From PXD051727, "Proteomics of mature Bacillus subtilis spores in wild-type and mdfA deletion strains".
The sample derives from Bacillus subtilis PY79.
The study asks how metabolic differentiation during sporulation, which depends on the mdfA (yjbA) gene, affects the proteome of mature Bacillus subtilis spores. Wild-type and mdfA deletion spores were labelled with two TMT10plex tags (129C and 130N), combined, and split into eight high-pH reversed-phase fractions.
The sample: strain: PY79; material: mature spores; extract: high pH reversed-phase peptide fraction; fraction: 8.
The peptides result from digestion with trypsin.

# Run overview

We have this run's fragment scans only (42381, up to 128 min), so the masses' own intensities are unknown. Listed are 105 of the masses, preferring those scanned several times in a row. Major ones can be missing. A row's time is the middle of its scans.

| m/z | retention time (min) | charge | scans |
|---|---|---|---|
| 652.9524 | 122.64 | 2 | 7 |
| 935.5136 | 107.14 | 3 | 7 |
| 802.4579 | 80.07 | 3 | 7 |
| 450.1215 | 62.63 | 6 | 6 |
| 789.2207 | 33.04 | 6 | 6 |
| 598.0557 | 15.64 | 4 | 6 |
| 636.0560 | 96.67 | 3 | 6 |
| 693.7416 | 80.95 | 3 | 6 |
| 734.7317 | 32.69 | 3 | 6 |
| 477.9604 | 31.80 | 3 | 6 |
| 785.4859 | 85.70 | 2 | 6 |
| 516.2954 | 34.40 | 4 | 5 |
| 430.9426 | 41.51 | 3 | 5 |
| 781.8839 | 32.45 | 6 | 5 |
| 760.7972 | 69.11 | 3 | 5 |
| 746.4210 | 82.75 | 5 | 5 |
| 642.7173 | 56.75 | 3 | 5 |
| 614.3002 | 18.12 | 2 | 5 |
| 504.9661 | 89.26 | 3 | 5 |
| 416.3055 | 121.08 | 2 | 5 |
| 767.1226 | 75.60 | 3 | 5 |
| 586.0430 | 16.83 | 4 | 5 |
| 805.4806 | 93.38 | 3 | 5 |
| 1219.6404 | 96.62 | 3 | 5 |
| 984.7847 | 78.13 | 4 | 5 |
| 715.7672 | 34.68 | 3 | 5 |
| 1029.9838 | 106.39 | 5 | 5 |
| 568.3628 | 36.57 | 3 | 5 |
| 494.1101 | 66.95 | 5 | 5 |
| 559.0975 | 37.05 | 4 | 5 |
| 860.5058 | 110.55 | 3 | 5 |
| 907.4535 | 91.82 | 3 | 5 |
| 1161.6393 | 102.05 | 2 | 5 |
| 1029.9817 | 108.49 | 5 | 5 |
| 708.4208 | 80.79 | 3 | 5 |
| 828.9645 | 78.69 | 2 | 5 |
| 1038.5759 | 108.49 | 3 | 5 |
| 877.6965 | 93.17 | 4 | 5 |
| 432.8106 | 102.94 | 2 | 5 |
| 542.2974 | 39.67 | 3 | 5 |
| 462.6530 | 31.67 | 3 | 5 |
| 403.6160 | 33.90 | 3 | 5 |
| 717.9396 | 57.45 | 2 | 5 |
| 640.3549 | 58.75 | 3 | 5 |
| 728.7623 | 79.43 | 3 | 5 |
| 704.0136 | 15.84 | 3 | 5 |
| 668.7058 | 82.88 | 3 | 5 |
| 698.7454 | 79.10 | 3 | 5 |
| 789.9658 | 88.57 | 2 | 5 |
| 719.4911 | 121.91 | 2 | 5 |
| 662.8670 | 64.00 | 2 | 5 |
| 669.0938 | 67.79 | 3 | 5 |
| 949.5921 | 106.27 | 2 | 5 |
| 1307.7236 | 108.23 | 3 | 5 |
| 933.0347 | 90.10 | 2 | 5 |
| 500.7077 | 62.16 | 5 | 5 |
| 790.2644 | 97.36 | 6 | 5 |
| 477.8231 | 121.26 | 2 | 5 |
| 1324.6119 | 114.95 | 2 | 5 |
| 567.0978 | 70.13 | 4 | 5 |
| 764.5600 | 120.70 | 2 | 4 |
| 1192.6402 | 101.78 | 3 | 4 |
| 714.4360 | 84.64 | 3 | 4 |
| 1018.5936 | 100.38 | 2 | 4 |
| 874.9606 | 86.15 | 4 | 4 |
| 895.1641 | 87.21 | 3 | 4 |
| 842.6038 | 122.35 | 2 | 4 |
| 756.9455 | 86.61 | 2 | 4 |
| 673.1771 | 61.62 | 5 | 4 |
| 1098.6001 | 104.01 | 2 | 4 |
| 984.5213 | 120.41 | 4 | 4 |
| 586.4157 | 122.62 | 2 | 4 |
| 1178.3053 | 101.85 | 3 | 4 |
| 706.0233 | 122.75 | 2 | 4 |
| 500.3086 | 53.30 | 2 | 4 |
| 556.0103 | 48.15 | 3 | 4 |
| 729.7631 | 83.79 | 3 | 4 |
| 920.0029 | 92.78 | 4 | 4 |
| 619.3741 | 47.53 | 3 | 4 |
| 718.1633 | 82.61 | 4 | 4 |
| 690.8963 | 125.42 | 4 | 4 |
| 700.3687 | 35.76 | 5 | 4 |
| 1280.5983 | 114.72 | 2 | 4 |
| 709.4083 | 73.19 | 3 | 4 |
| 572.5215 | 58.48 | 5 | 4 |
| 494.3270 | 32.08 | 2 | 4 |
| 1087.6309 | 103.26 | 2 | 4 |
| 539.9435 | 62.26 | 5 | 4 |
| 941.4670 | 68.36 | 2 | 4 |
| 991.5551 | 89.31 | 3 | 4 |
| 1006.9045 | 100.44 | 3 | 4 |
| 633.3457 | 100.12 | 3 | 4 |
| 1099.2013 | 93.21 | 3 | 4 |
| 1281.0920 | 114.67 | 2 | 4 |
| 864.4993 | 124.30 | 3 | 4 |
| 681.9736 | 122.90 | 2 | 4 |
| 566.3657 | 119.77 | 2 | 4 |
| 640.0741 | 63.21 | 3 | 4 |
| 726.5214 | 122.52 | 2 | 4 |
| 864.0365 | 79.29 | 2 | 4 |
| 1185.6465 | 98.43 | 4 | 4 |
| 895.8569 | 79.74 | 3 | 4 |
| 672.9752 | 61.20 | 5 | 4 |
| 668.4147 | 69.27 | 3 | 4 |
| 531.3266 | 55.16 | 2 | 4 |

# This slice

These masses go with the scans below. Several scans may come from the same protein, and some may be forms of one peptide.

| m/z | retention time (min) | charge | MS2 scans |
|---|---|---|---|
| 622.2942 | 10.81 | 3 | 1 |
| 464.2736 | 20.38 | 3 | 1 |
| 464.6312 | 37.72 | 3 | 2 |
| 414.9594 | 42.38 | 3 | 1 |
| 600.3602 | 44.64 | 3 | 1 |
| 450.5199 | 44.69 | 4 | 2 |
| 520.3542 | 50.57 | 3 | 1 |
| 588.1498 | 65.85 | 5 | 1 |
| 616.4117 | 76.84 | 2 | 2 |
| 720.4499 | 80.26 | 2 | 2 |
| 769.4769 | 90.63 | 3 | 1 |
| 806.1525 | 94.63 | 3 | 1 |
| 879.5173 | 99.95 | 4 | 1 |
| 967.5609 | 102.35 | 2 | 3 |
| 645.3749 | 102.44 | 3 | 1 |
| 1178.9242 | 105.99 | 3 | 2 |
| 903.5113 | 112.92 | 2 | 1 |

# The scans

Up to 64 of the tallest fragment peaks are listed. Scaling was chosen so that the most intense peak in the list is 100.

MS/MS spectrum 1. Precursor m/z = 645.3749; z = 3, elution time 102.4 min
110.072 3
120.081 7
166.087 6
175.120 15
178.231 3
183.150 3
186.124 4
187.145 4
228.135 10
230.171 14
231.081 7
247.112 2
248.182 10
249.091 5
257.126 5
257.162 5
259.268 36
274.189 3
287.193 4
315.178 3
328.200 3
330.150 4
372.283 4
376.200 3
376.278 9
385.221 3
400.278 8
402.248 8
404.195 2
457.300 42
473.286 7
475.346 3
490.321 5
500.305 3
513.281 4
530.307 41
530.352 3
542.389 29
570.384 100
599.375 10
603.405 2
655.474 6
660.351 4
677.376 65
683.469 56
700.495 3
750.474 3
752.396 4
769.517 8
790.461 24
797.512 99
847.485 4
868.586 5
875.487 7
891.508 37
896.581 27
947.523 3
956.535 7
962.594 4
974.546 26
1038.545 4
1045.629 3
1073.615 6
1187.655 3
Likeliest peptide: [TMT6plex]-GLGIINVM[Oxidation]TLFGAGAVR
Chance of being right: 99%
Close rivals: none found
Protein: HPr kinase/phosphorylase (hprK, O34483)
Peak labels: 120.081 is F immonium, 175.120 is y_1, 228.135 is IN internal, 230.171 is tag ion, 231.081 is M[Oxidation]T-18 internal, 247.112 is VM[Oxidation] internal, 249.091 is M[Oxidation]T internal, 257.126 is GAGA internal, 257.162 is y_2-17, 274.189 is y_2, 287.193 is b_1, 328.200 is y_3-17, 372.283 is a_2, 385.221 is y_4-17, 400.278 is b_2, 402.248 is y_4, 457.300 is b_3, 473.286 is y_5, 513.281 is y_6-17, 530.307 is y_6, 542.389 is a_4, 570.384 is b_4, 655.474 is a_5, 660.351 is y_7-17, 677.376 is y_7, 683.469 is b_5, 769.517 is a_6, 790.461 is y_8, 797.512 is b_6, 868.586 is a_7, 891.508 is y_9, 896.581 is b_7, 974.546 is y_10-64, 1038.545 is y_10, 1073.615 is y_11-64, 1187.655 is y_12-64

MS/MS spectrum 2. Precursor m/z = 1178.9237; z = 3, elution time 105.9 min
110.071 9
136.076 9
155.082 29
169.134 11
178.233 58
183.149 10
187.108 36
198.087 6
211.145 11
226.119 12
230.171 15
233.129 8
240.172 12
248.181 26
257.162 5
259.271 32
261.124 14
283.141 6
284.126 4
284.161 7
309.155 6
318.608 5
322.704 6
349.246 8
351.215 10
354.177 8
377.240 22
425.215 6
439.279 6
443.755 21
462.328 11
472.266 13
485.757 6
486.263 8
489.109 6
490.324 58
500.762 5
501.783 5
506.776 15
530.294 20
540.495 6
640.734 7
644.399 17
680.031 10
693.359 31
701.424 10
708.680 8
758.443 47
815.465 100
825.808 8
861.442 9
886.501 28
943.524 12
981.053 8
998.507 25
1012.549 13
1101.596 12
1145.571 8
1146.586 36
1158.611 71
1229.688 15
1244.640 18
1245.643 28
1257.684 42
Likeliest peptide: unassigned

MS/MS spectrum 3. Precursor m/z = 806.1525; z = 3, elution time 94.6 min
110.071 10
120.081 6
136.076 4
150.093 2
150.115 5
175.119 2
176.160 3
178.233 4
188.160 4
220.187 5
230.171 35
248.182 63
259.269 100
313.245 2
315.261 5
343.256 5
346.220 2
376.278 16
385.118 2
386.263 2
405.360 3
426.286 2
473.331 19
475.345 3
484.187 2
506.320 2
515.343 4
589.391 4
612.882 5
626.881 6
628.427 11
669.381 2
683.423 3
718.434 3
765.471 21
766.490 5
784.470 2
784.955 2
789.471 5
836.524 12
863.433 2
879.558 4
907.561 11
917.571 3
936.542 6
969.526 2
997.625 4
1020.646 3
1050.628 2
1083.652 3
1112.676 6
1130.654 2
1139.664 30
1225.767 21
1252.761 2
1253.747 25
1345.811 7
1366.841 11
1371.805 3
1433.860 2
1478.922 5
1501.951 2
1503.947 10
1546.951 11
Likeliest peptide: [TMT6plex]-K[TMT6plex]YQFGGIILFAENVK[TMT6plex] with an M+2 precursor
Chance of being right: 99%
Close rivals: none found
Protein: Beta-hexosaminidase (nagZ, P40406)
Peak labels: 120.081 is F immonium, 136.076 is Y immonium, 230.171 is tag ion, 376.278 is y_1, 475.345 is y_2, 589.391 is y_3, 626.881 is b_7(2+), 683.423 is b_8(2+), 718.434 is y_4, 789.471 is y_5, 936.542 is y_6, 1139.664 is b_6, 1252.761 is b_7, 1478.922 is b_9

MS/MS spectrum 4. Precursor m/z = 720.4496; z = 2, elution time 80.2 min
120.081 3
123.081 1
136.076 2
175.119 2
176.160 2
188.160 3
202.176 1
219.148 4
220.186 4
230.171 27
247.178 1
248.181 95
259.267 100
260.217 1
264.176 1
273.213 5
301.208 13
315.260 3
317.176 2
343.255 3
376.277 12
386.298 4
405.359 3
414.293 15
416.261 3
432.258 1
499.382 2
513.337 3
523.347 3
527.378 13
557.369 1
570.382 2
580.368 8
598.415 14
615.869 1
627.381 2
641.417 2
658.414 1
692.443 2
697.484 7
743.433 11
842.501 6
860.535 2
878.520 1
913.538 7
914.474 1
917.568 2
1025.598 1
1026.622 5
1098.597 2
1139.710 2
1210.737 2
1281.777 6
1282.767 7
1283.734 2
Likeliest peptide: [TMT6plex]-ALIAVYGFK[TMT6plex]
Chance of being right: 90%
Close rivals: none found
Protein: Beta-hexosaminidase (nagZ, P40406)
Peak labels: 120.081 is F immonium, 136.076 is Y immonium, 230.171 is tag ion, 273.213 is a_1, 301.208 is b_1, 376.277 is y_1, 386.298 is a_2, 414.293 is b_2, 499.382 is a_3, 523.347 is y_2, 527.378 is b_3, 580.368 is y_3, 598.415 is b_4, 697.484 is b_5, 743.433 is y_4, 842.501 is y_5, 913.538 is y_6, 917.568 is b_7, 1026.622 is y_7, 1139.710 is y_8

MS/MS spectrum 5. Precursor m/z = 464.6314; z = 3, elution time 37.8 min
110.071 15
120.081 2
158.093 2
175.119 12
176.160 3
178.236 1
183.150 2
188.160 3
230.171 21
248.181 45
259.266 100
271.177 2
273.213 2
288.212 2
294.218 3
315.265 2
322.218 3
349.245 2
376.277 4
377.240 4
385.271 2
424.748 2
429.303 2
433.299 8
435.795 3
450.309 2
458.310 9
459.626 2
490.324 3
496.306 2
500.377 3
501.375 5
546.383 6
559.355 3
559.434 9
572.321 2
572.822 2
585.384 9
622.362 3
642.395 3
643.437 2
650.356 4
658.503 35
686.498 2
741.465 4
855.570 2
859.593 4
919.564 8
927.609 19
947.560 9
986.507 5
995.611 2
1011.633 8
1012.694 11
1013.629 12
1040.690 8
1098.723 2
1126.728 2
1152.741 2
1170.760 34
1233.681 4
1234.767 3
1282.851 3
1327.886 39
Likeliest peptide: [TMT6plex]-K[TMT6plex]VM[Oxidation]TGLLR
Chance of being right: 90%
Close rivals: none found
Protein: Beta-hexosaminidase (nagZ, P40406)
Peak labels: 158.093 is y_1-17, 175.119 is y_1, 230.171 is tag ion, 271.177 is y_2-17, 294.218 is b_1(2+), 458.310 is y_4, 496.306 is b_5(2+), 559.355 is y_5, 559.434 is a_1, 642.395 is y_6-64, 658.503 is a_2, 686.498 is b_2, 741.465 is y_7-64, 927.609 is b_5-64, 1040.690 is b_6-64

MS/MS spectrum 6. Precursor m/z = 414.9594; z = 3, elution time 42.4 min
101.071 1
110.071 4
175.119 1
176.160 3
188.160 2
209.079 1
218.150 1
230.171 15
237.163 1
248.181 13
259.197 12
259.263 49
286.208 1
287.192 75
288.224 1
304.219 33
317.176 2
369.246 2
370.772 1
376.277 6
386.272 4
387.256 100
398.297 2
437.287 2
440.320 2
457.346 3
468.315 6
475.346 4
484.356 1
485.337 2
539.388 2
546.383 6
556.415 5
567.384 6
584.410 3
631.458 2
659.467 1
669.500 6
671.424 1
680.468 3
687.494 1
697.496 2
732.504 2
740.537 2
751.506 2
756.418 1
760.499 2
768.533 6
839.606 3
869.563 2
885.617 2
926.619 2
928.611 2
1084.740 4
Likeliest peptide: [TMT6plex]-RVVIAVK[TMT6plex]
Chance of being right: 90%
Close rivals: none found
Protein: Sporulation cortex protein CoxA (coxA, P94446)
Peak labels: 230.171 is tag ion, 376.277 is y_1, 386.272 is b_1, 457.346 is a_2, 468.315 is b_2-17, 475.346 is y_2, 485.337 is b_2, 546.383 is y_3, 556.415 is a_3, 567.384 is b_3-17, 584.410 is b_3, 659.467 is y_4, 669.500 is a_4, 680.468 is b_4-17, 697.496 is b_4, 740.537 is a_5, 751.506 is b_5-17, 768.533 is b_5

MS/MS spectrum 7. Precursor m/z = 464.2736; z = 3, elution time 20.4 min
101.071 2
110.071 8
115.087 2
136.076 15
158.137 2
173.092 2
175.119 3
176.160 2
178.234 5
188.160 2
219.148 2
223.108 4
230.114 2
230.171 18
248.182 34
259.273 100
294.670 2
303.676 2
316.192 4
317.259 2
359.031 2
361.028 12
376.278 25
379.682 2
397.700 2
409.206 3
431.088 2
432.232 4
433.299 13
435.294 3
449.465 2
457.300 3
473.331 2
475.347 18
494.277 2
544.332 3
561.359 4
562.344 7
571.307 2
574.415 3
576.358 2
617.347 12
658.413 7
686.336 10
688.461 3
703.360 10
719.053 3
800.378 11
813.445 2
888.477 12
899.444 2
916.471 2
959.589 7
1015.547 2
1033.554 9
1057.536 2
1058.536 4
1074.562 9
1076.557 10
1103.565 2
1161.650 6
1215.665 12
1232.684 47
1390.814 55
Likeliest peptide: [TMT6plex]-SDRDNVVK[TMT6plex]
Chance of being right: 99%
Close rivals: none found
Protein: Sporulation cortex protein CoxA (coxA, P94446)
Peak labels: 230.171 is tag ion, 294.670 is b_3(2+), 376.278 is y_1, 409.206 is b_5(2+), 432.232 is b_2, 475.347 is y_2, 571.307 is b_3-17, 574.415 is y_3, 686.336 is b_4-17, 688.461 is y_4, 703.360 is b_4, 800.378 is b_5-17, 888.477 is a_6, 899.444 is b_6-17, 916.471 is b_6, 959.589 is y_6, 1015.547 is b_7, 1390.814 is precursor

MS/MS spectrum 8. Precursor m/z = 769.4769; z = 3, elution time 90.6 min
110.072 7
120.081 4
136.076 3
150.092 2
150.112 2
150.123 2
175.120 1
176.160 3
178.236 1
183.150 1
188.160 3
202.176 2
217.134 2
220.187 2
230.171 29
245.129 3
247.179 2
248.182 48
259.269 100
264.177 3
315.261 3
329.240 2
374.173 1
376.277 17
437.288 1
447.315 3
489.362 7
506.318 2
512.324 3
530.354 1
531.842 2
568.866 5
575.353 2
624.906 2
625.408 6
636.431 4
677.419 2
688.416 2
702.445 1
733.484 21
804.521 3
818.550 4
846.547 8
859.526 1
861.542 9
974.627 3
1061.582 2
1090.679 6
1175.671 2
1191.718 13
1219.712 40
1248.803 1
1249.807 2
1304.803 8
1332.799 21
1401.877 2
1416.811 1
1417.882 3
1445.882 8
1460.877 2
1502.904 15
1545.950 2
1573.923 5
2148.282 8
Likeliest peptide: [TMT6plex]-GTTK[TMT6plex]PFELIGAPFIK[TMT6plex]
Chance of being right: 99%
Close rivals: none found
Protein: Peptidoglycan beta-N-acetylmuramidase NamZ (namZ, P40407)
Peak labels: 120.081 is F immonium, 230.171 is tag ion, 374.173 is PFE internal, 376.277 is y_1, 489.362 is y_2, 636.431 is y_3, 733.484 is y_4, 804.521 is y_5, 818.550 is a_4, 846.547 is b_4, 861.542 is y_6, 974.627 is y_7, 1090.679 is b_6, 1191.718 is a_7, 1219.712 is b_7, 1304.803 is a_8, 1332.799 is b_8, 1417.882 is a_9, 1445.882 is b_9, 1460.877 is y_11, 1502.904 is b_10

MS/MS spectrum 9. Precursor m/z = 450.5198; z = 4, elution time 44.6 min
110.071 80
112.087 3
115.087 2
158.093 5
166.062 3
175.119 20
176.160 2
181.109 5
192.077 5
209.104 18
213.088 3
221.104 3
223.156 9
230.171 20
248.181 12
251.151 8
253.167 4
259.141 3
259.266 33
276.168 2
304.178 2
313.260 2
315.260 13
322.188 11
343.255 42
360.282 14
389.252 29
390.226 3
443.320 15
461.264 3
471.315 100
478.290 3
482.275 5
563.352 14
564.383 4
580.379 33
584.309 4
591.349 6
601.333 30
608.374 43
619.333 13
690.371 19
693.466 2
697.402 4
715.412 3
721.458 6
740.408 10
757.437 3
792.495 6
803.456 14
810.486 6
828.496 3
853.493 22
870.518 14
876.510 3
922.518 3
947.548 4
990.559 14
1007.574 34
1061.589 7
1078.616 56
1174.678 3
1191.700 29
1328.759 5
Likeliest peptide: [TMT6plex]-LQHLAHLRPDLTR
Chance of being right: 99%
Close rivals: none found
Protein: Septum site-determining protein MinC (minC, Q01463)
Peak labels: 110.071 is H immonium, 112.087 is R-17 immonium, 158.093 is y_1-17, 175.119 is y_1, 181.109 is AH-28 internal, 209.104 is AH internal, 213.088 is PD internal, 223.156 is HL-28 internal, 230.171 is tag ion, 251.151 is HL internal, 259.141 is y_2-17, 276.168 is y_2, 315.260 is a_1, 322.188 is HLA internal, 343.255 is b_1, 389.252 is y_3, 443.320 is a_2, 471.315 is b_2, 478.290 is AHLR internal, 482.275 is LRPD internal, 580.379 is a_3, 584.309 is y_5-17, 591.349 is b_3-17, 601.333 is y_5, 608.374 is b_3, 693.466 is a_4, 697.402 is b_10-17(2+), 721.458 is b_4, 740.408 is y_6-17, 757.437 is y_6, 792.495 is b_5, 853.493 is y_7-17, 870.518 is y_7, 990.559 is y_8-17, 1007.574 is y_8, 1061.589 is y_9-17, 1078.616 is y_9, 1174.678 is y_10-17, 1191.700 is y_10, 1328.759 is y_11

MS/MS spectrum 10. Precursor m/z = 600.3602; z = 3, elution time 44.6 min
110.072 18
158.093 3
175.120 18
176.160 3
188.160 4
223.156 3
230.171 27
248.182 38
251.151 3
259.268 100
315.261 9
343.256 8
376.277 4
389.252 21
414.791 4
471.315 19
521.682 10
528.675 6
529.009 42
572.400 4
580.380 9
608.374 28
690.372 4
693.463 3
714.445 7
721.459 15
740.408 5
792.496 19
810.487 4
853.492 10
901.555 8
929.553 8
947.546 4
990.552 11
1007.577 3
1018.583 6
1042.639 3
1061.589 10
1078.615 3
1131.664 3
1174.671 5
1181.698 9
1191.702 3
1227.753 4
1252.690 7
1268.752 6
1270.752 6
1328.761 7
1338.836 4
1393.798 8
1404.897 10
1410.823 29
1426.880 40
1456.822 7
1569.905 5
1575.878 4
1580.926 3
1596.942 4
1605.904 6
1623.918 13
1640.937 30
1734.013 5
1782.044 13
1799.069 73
The same neutral mass as scan 9, in a different charge state and at about the same time. The peaks in common include scan 9's b_4, b_5, y_1, y_3, y_8, y_9, y_10 and y_11.
Likeliest peptide: [TMT6plex]-LQHLAHLRPDLTR
Chance of being right: 99%
Close rivals: none found
Protein: Septum site-determining protein MinC (minC, Q01463)
Peak labels: 110.072 is H immonium, 158.093 is y_1-17, 175.120 is y_1, 230.171 is tag ion, 315.261 is a_1, 343.256 is b_1, 389.252 is y_3, 471.315 is b_2, 580.380 is a_3, 608.374 is b_3, 693.463 is a_4, 721.459 is b_4, 740.408 is y_6-17, 792.496 is b_5, 853.492 is y_7-17, 901.555 is a_6, 929.553 is b_6, 990.552 is y_8-17, 1007.577 is y_8, 1042.639 is b_7, 1061.589 is y_9-17, 1078.615 is y_9, 1174.671 is y_10-17, 1191.702 is y_10, 1328.761 is y_11, 1393.798 is b_10-17, 1410.823 is b_10, 1456.822 is y_12, 1799.069 is precursor

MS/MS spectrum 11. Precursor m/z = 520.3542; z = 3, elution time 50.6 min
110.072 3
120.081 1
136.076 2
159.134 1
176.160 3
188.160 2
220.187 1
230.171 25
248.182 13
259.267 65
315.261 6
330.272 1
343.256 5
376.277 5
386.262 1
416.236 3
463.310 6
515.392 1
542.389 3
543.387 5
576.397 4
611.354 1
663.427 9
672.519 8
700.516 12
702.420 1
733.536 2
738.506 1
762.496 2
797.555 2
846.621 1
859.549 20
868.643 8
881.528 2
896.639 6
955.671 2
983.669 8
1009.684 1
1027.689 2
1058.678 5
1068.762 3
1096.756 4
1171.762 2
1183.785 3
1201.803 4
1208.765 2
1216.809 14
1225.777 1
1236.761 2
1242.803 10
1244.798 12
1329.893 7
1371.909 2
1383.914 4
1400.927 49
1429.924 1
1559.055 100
Likeliest peptide: [TMT6plex]-IK[TMT6plex]PVSLSK[TMT6plex]
Chance of being right: 99%
Close rivals: none found
Protein: Beta-hexosaminidase (nagZ, P40406)
Peak labels: 230.171 is tag ion, 315.261 is a_1, 343.256 is b_1, 376.277 is y_1, 463.310 is y_2, 576.397 is y_3, 663.427 is y_4, 672.519 is a_2, 700.516 is b_2, 762.496 is y_5, 859.549 is y_6, 868.643 is a_4, 896.639 is b_4, 955.671 is a_5, 983.669 is b_5, 1068.762 is a_6, 1096.756 is b_6, 1183.785 is b_7, 1216.809 is y_7, 1559.055 is precursor

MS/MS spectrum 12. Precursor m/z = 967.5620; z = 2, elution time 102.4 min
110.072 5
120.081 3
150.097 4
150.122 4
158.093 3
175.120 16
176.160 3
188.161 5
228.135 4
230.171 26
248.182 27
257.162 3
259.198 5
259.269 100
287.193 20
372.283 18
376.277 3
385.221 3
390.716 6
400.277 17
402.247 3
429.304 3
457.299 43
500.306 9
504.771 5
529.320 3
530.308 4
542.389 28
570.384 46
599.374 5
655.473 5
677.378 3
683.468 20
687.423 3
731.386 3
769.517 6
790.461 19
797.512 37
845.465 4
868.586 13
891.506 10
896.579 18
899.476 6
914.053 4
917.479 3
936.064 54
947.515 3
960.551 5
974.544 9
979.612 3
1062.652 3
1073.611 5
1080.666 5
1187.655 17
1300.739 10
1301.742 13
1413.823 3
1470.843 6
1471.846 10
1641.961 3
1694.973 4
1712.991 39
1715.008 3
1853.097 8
Same neutral mass as scan 1, in a different charge state and at about the same time. Recurring here: scan 1's b_6, b_7, y_1, y_4, y_6, y_7, y_8 and y_9.
Likeliest peptide: [TMT6plex]-GLGIINVM[Oxidation]TLFGAGAVR
Chance of being right: 99%
Close rivals: none found
Protein: HPr kinase/phosphorylase (hprK, O34483)
Peak labels: 120.081 is F immonium, 158.093 is y_1-17, 175.120 is y_1, 228.135 is GAV internal, 230.171 is tag ion, 257.162 is y_2-17, 259.198 is a_1, 287.193 is b_1, 372.283 is a_2, 385.221 is y_4-17, 400.277 is b_2, 402.247 is y_4, 429.304 is a_3, 457.299 is b_3, 530.308 is y_6, 542.389 is a_4, 570.384 is b_4, 655.473 is a_5, 677.378 is y_7, 683.468 is b_5, 769.517 is a_6, 790.461 is y_8, 797.512 is b_6, 868.586 is a_7, 891.506 is y_9, 896.579 is b_7, 974.544 is y_10-64, 979.612 is b_8-64, 1073.611 is y_11-64, 1080.666 is b_9-64, 1187.655 is y_12-64, 1300.739 is y_13-64, 1301.742 is y_13-64 isotope, 1413.823 is y_14-64, 1470.843 is y_15-64, 1471.846 is y_15-64 isotope

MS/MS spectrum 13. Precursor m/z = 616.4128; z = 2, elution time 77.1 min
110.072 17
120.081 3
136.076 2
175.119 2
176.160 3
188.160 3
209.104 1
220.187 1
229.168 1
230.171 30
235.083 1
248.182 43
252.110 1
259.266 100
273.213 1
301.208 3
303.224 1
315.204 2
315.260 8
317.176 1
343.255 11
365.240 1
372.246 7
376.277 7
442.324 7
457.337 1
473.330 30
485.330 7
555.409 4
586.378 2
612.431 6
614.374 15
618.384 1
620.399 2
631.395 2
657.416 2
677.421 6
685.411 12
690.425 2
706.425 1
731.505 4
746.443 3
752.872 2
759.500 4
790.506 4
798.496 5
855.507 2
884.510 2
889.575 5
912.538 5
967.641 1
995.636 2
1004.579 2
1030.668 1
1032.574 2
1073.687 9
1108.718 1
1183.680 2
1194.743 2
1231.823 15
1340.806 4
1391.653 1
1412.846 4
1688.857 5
Likeliest peptide: [TMT6plex]-IVLGFPK[TMT6plex]
Chance of being right: 99%
Close rivals: none found
Protein: Putative pre-16S rRNA nuclease (yrrK, O34634)
Peak labels: 120.081 is F immonium, 230.171 is tag ion, 315.260 is a_1, 343.255 is b_1, 376.277 is y_1, 442.324 is b_2, 473.330 is y_2, 555.409 is b_3, 612.431 is b_4, 620.399 is y_3, 677.421 is y_4, 731.505 is a_5, 759.500 is b_5, 790.506 is y_5, 889.575 is y_6, 1231.823 is precursor

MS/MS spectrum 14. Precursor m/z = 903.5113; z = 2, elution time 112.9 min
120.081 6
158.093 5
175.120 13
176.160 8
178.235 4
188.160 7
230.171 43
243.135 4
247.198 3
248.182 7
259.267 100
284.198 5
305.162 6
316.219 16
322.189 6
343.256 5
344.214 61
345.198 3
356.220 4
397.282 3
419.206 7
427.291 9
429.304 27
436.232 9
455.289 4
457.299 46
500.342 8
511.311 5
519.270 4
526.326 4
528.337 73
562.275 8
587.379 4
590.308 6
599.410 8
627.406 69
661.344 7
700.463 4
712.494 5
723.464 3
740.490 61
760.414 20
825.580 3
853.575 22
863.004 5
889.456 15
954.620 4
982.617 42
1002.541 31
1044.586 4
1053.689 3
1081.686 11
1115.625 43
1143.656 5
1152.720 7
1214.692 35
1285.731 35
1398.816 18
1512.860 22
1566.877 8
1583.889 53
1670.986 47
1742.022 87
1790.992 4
Likeliest peptide: [TMT6plex]-NLAVIIEVAAM[Oxidation]NFR
Chance of being right: 99%
Close rivals: none found
Protein: HPr kinase/phosphorylase (hprK, O34483)
Peak labels: 120.081 is F immonium, 158.093 is y_1-17, 175.120 is y_1, 230.171 is tag ion, 243.135 is IE internal, 284.198 is LAV internal, 305.162 is y_2-17, 316.219 is a_1, 322.189 is y_2, 344.214 is b_1, 356.220 is IIE internal, 397.282 is LAVI internal, 419.206 is y_3-17, 429.304 is a_2, 436.232 is y_3, 455.289 is VIIE internal, 457.299 is b_2, 500.342 is a_3, 511.311 is b_3-17, 519.270 is y_4-64, 528.337 is b_3, 590.308 is y_5-64, 599.410 is a_4, 627.406 is b_4, 661.344 is y_6-64, 712.494 is a_5, 723.464 is b_5-17, 740.490 is b_5, 760.414 is y_7-64, 825.580 is a_6, 853.575 is b_6, 889.456 is y_8-64, 954.620 is a_7, 982.617 is b_7, 1002.541 is y_9-64, 1053.689 is a_8, 1081.686 is b_8, 1115.625 is y_10-64, 1152.720 is b_9, 1214.692 is y_11-64, 1285.731 is y_12-64, 1398.816 is y_13-64

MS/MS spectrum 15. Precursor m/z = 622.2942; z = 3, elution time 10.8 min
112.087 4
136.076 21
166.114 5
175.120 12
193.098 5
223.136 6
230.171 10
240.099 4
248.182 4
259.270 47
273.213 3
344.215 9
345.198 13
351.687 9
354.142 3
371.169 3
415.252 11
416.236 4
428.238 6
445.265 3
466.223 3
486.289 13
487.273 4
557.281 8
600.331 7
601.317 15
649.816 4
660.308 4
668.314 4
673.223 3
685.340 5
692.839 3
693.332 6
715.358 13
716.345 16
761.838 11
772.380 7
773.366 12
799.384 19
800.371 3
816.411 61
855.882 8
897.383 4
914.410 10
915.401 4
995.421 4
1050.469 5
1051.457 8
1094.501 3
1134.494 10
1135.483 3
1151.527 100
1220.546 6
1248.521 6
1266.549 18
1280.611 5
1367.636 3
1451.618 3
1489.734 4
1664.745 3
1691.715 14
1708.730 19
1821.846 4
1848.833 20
Likeliest peptide: [TMT6plex]-NAANNGYDNQENRR
Chance of being right: 90%
Close rivals: none found
Protein: Sporulation cortex protein CoxA (coxA, P94446)
Peak labels: 112.087 is R-17 immonium, 136.076 is Y immonium, 166.114 is y_2(2+), 175.120 is y_1, 223.136 is y_3(2+), 230.171 is tag ion, 344.215 is b_1, 351.687 is y_5(2+), 371.169 is AANN internal, 415.252 is b_2, 428.238 is y_3-17, 445.265 is y_3, 466.223 is y_7(2+), 486.289 is b_3, 557.281 is y_4-17, 600.331 is b_4, 685.340 is y_5-17, 799.384 is y_6-17, 816.411 is y_6, 914.410 is y_7-17, 1094.501 is y_8, 1134.494 is y_9-17, 1151.527 is y_9

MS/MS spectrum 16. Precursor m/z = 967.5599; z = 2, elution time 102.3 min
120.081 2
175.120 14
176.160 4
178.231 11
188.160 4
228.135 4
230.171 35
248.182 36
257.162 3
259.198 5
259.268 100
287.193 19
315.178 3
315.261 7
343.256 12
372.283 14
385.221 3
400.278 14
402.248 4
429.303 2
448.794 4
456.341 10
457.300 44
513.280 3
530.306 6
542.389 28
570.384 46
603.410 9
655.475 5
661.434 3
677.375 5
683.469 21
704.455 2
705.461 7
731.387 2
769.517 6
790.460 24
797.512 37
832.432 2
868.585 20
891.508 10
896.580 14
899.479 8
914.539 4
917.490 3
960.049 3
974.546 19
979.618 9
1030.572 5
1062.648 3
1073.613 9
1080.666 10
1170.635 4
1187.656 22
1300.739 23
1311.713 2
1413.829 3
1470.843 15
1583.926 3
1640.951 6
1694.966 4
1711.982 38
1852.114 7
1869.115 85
The same neutral mass as scan 1, at another charge and at about the same time. Recurring here: scan 1's b_6, b_7, y_1, y_4, y_6, y_7, y_8 and y_9.
Likeliest peptide: [TMT6plex]-GLGIINVM[Oxidation]TLFGAGAVR
Chance of being right: 99%
Close rivals: none found
Protein: HPr kinase/phosphorylase (hprK, O34483)
Peak labels: 120.081 is F immonium, 175.120 is y_1, 228.135 is GAV internal, 230.171 is tag ion, 257.162 is y_2-17, 259.198 is a_1, 287.193 is b_1, 372.283 is a_2, 385.221 is y_4-17, 400.278 is b_2, 402.248 is y_4, 429.303 is a_3, 457.300 is b_3, 513.280 is y_6-17, 530.306 is y_6, 542.389 is a_4, 570.384 is b_4, 655.475 is a_5, 677.375 is y_7, 683.469 is b_5, 769.517 is a_6, 790.460 is y_8, 797.512 is b_6, 868.585 is a_7, 891.508 is y_9, 896.580 is b_7, 974.546 is y_10-64, 979.618 is b_8-64, 1073.613 is y_11-64, 1080.666 is b_9-64, 1187.656 is y_12-64, 1300.739 is y_13-64, 1413.829 is y_14-64, 1470.843 is y_15-64, 1583.926 is y_16-64

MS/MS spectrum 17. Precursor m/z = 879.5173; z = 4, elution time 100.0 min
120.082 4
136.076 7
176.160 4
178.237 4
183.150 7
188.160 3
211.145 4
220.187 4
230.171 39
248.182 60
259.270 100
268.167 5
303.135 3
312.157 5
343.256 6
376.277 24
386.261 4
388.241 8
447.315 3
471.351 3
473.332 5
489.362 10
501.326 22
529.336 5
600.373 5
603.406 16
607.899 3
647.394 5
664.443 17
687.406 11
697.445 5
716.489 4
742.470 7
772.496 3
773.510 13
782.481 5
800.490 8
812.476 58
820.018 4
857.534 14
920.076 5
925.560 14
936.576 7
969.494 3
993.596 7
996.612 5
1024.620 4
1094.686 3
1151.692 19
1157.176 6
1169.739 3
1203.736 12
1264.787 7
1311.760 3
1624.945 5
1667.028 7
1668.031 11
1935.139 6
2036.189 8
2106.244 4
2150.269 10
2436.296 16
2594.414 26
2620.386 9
Likeliest peptide: [TMT6plex]-GTLPVDIPSVTK[TMT6plex]PGNTLYPLGYGLNIK[TMT6plex]
Chance of being right: 99%
Close rivals: none found
Protein: Beta-hexosaminidase (nagZ, P40406)
Peak labels: 136.076 is Y immonium, 230.171 is tag ion, 268.167 is PLG internal, 312.157 is PVD internal, 376.277 is y_1, 388.241 is b_2, 471.351 is y_2-18, 473.332 is a_3, 489.362 is y_2, 501.326 is b_3, 603.406 is y_3, 697.445 is b_5, 716.489 is y_4, 742.470 is PSVTK[TMT6plex] internal, 773.510 is y_5, 812.476 is b_6, 925.560 is b_7, 936.576 is y_6, 993.596 is y_7, 1203.736 is y_9, 1667.028 is b_12, 1668.031 is b_12 isotope, 1935.139 is b_15, 2036.189 is b_16

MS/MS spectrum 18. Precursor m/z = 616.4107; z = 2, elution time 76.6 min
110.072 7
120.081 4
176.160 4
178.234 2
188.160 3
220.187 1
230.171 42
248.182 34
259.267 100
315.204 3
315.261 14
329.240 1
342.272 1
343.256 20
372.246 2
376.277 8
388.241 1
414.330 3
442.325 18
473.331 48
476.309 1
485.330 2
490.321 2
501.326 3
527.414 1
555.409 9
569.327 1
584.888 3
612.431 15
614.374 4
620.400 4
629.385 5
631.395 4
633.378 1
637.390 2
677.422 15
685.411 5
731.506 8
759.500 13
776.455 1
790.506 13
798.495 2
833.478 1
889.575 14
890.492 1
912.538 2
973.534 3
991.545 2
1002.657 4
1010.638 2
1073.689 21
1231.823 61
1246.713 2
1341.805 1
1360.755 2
The same precursor as scan 13. Shared peaks include scan 13's b_4, b_5, y_1, y_2, y_3, y_4, y_5 and y_6.
Likeliest peptide: [TMT6plex]-IVLGFPK[TMT6plex]
Chance of being right: 99%
Close rivals: none found
Protein: Putative pre-16S rRNA nuclease (yrrK, O34634)
Peak labels: 120.081 is F immonium, 230.171 is tag ion, 315.261 is a_1, 343.256 is b_1, 376.277 is y_1, 414.330 is a_2, 442.325 is b_2, 473.331 is y_2, 527.414 is a_3, 555.409 is b_3, 612.431 is b_4, 620.400 is y_3, 677.422 is y_4, 731.506 is a_5, 759.500 is b_5, 790.506 is y_5, 889.575 is y_6, 1231.823 is precursor

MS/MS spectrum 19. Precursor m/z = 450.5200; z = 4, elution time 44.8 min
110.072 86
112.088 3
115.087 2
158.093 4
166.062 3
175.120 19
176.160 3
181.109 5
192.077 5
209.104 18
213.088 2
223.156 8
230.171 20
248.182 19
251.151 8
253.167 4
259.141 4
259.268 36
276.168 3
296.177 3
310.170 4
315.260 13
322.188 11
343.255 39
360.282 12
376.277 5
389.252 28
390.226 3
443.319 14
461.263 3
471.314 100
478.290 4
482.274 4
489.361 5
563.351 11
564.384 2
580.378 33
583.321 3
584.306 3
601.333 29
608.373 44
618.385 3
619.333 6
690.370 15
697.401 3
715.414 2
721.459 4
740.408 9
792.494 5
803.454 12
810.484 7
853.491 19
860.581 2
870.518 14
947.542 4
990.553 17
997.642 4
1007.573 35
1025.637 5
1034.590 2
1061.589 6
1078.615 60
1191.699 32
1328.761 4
The same precursor as scan 9 and at about the same time. Shared peaks include that scan's y_2, y_3, y_5, y_7, y_8, y_9, y_10 and y_11.
Likeliest peptide: [TMT6plex]-LQHLAHLRPDLTR
Chance of being right: 99%
Close rivals: none found
Protein: Septum site-determining protein MinC (minC, Q01463)
Peak labels: 110.072 is H immonium, 112.088 is R-17 immonium, 158.093 is y_1-17, 175.120 is y_1, 181.109 is AH-28 internal, 209.104 is AH internal, 213.088 is PD internal, 223.156 is HL-28 internal, 230.171 is tag ion, 251.151 is HL internal, 259.141 is y_2-17, 276.168 is y_2, 296.177 is b_3-17(2+), 315.260 is a_1, 322.188 is HLA internal, 343.255 is b_1, 389.252 is y_3, 443.319 is a_2, 471.314 is b_2, 478.290 is AHLR internal, 482.274 is LRPD internal, 580.378 is a_3, 583.321 is y_5-18, 584.306 is y_5-17, 601.333 is y_5, 608.373 is b_3, 697.401 is b_10-17(2+), 721.459 is b_4, 740.408 is y_6-17, 792.494 is b_5, 853.491 is y_7-17, 870.518 is y_7, 990.553 is y_8-17, 1007.573 is y_8, 1061.589 is y_9-17, 1078.615 is y_9, 1191.699 is y_10, 1328.761 is y_11

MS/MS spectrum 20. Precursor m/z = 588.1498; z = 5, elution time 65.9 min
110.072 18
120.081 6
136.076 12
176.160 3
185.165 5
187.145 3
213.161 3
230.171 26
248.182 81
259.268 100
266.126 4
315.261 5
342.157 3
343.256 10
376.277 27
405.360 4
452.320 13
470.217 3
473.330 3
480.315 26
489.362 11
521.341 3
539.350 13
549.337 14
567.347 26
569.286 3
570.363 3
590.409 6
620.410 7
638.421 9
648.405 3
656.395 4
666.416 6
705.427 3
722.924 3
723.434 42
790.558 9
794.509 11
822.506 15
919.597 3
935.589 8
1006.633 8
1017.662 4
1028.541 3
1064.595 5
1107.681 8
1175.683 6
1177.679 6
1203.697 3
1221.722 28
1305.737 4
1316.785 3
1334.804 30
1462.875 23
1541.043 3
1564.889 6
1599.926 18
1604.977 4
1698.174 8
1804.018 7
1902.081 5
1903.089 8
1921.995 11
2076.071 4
Likeliest peptide: [TMT6plex]-LHSVGVLVVGFHQINTSEGK[TMT6plex]K[TMT6plex]
Chance of being right: 99%
Close rivals: none found
Protein: SpoIVB peptidase (spoIVB, P17896)
Peak labels: 110.072 is H immonium, 120.081 is F immonium, 185.165 is VL-28 internal, 213.161 is VL internal, 230.171 is tag ion, 266.126 is HQ internal, 315.261 is a_1, 342.157 is GFH internal, 343.256 is b_1, 376.277 is y_1, 452.320 is a_2, 470.217 is GFHQ internal, 480.315 is b_2, 539.350 is a_3, 549.337 is b_3-18, 567.347 is b_3, 638.421 is a_4, 648.405 is b_4-18, 666.416 is b_4, 705.427 is b_5-18, 723.434 is b_5, 790.558 is y_3, 794.509 is a_6, 822.506 is b_6, 919.597 is y_4, 935.589 is b_7, 1006.633 is y_5, 1107.681 is y_6, 1221.722 is y_7, 1334.804 is y_8, 1462.875 is y_9, 1599.926 is y_10, 1804.018 is y_12, 1903.089 is y_13

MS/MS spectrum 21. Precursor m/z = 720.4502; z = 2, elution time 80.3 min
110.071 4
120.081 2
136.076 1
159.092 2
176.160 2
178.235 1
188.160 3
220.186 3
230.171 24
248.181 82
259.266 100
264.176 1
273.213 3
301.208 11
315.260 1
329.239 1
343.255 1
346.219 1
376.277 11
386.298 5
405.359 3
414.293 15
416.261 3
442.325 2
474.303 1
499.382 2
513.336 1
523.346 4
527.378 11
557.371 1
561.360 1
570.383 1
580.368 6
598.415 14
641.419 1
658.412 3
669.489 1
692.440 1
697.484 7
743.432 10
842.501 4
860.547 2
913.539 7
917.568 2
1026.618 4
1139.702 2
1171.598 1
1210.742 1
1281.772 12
Same precursor as scan 4 and at about the same time. Recurring here: that scan's y_1, y_2, y_3, y_4, y_5, y_6, y_7 and y_8.
Likeliest peptide: [TMT6plex]-ALIAVYGFK[TMT6plex]
Chance of being right: 90%
Close rivals: none found
Protein: Beta-hexosaminidase (nagZ, P40406)
Peak labels: 120.081 is F immonium, 136.076 is Y immonium, 230.171 is tag ion, 273.213 is a_1, 301.208 is b_1, 376.277 is y_1, 386.298 is a_2, 414.293 is b_2, 499.382 is a_3, 523.346 is y_2, 527.378 is b_3, 580.368 is y_3, 598.415 is b_4, 669.489 is a_5, 697.484 is b_5, 743.432 is y_4, 842.501 is y_5, 860.547 is b_6, 913.539 is y_6, 917.568 is b_7, 1026.618 is y_7, 1139.702 is y_8

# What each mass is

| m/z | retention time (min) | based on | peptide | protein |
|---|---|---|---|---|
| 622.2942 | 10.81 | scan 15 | [TMT6plex]-NAANNGYDNQENRR | coxA |
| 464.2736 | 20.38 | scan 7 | [TMT6plex]-SDRDNVVK[TMT6plex] | coxA |
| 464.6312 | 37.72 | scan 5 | [TMT6plex]-K[TMT6plex]VM[Oxidation]TGLLR | nagZ |
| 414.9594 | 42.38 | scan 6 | [TMT6plex]-RVVIAVK[TMT6plex] | coxA |
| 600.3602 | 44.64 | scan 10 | [TMT6plex]-LQHLAHLRPDLTR | minC |
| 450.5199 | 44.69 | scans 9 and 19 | [TMT6plex]-LQHLAHLRPDLTR | minC |
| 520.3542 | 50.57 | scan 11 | [TMT6plex]-IK[TMT6plex]PVSLSK[TMT6plex] | nagZ |
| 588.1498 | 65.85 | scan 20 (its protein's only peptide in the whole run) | [TMT6plex]-LHSVGVLVVGFHQINTSEGK[TMT6plex]K[TMT6plex] | spoIVB (rests on one peptide) |
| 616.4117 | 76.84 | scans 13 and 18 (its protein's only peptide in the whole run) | [TMT6plex]-IVLGFPK[TMT6plex] | yrrK (rests on one peptide) |
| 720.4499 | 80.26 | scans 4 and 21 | [TMT6plex]-ALIAVYGFK[TMT6plex] | nagZ |
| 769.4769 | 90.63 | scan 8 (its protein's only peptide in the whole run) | [TMT6plex]-GTTK[TMT6plex]PFELIGAPFIK[TMT6plex] | namZ (rests on one peptide) |
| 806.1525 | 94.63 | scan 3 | [TMT6plex]-K[TMT6plex]YQFGGIILFAENVK[TMT6plex] with an M+2 precursor | nagZ |
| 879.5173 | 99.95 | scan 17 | [TMT6plex]-GTLPVDIPSVTK[TMT6plex]PGNTLYPLGYGLNIK[TMT6plex] | nagZ |
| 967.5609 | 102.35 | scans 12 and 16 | [TMT6plex]-GLGIINVM[Oxidation]TLFGAGAVR | hprK |
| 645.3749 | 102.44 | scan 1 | [TMT6plex]-GLGIINVM[Oxidation]TLFGAGAVR | hprK |
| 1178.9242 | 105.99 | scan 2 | no label | - |
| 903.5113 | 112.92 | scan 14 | [TMT6plex]-NLAVIIEVAAM[Oxidation]NFR | hprK |

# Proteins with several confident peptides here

- Scans 1, 12, 14 and 16: 2 peptides of HPr kinase/phosphorylase (hprK, O34483). These scans cover residues 205-221 and 270-283 of its 310 residues.
- Scans 3, 4, 5, 11, 17 and 21: 5 peptides of Beta-hexosaminidase (nagZ, P40406). These scans cover residues 83-97, 299-306, 481-488, 576-584 and 611-637 of its 642 residues.
- Scans 6, 7 and 15: 3 peptides of Sporulation cortex protein CoxA (coxA, P94446). These scans cover residues 109-122, 148-154 and 162-169 of its 198 residues.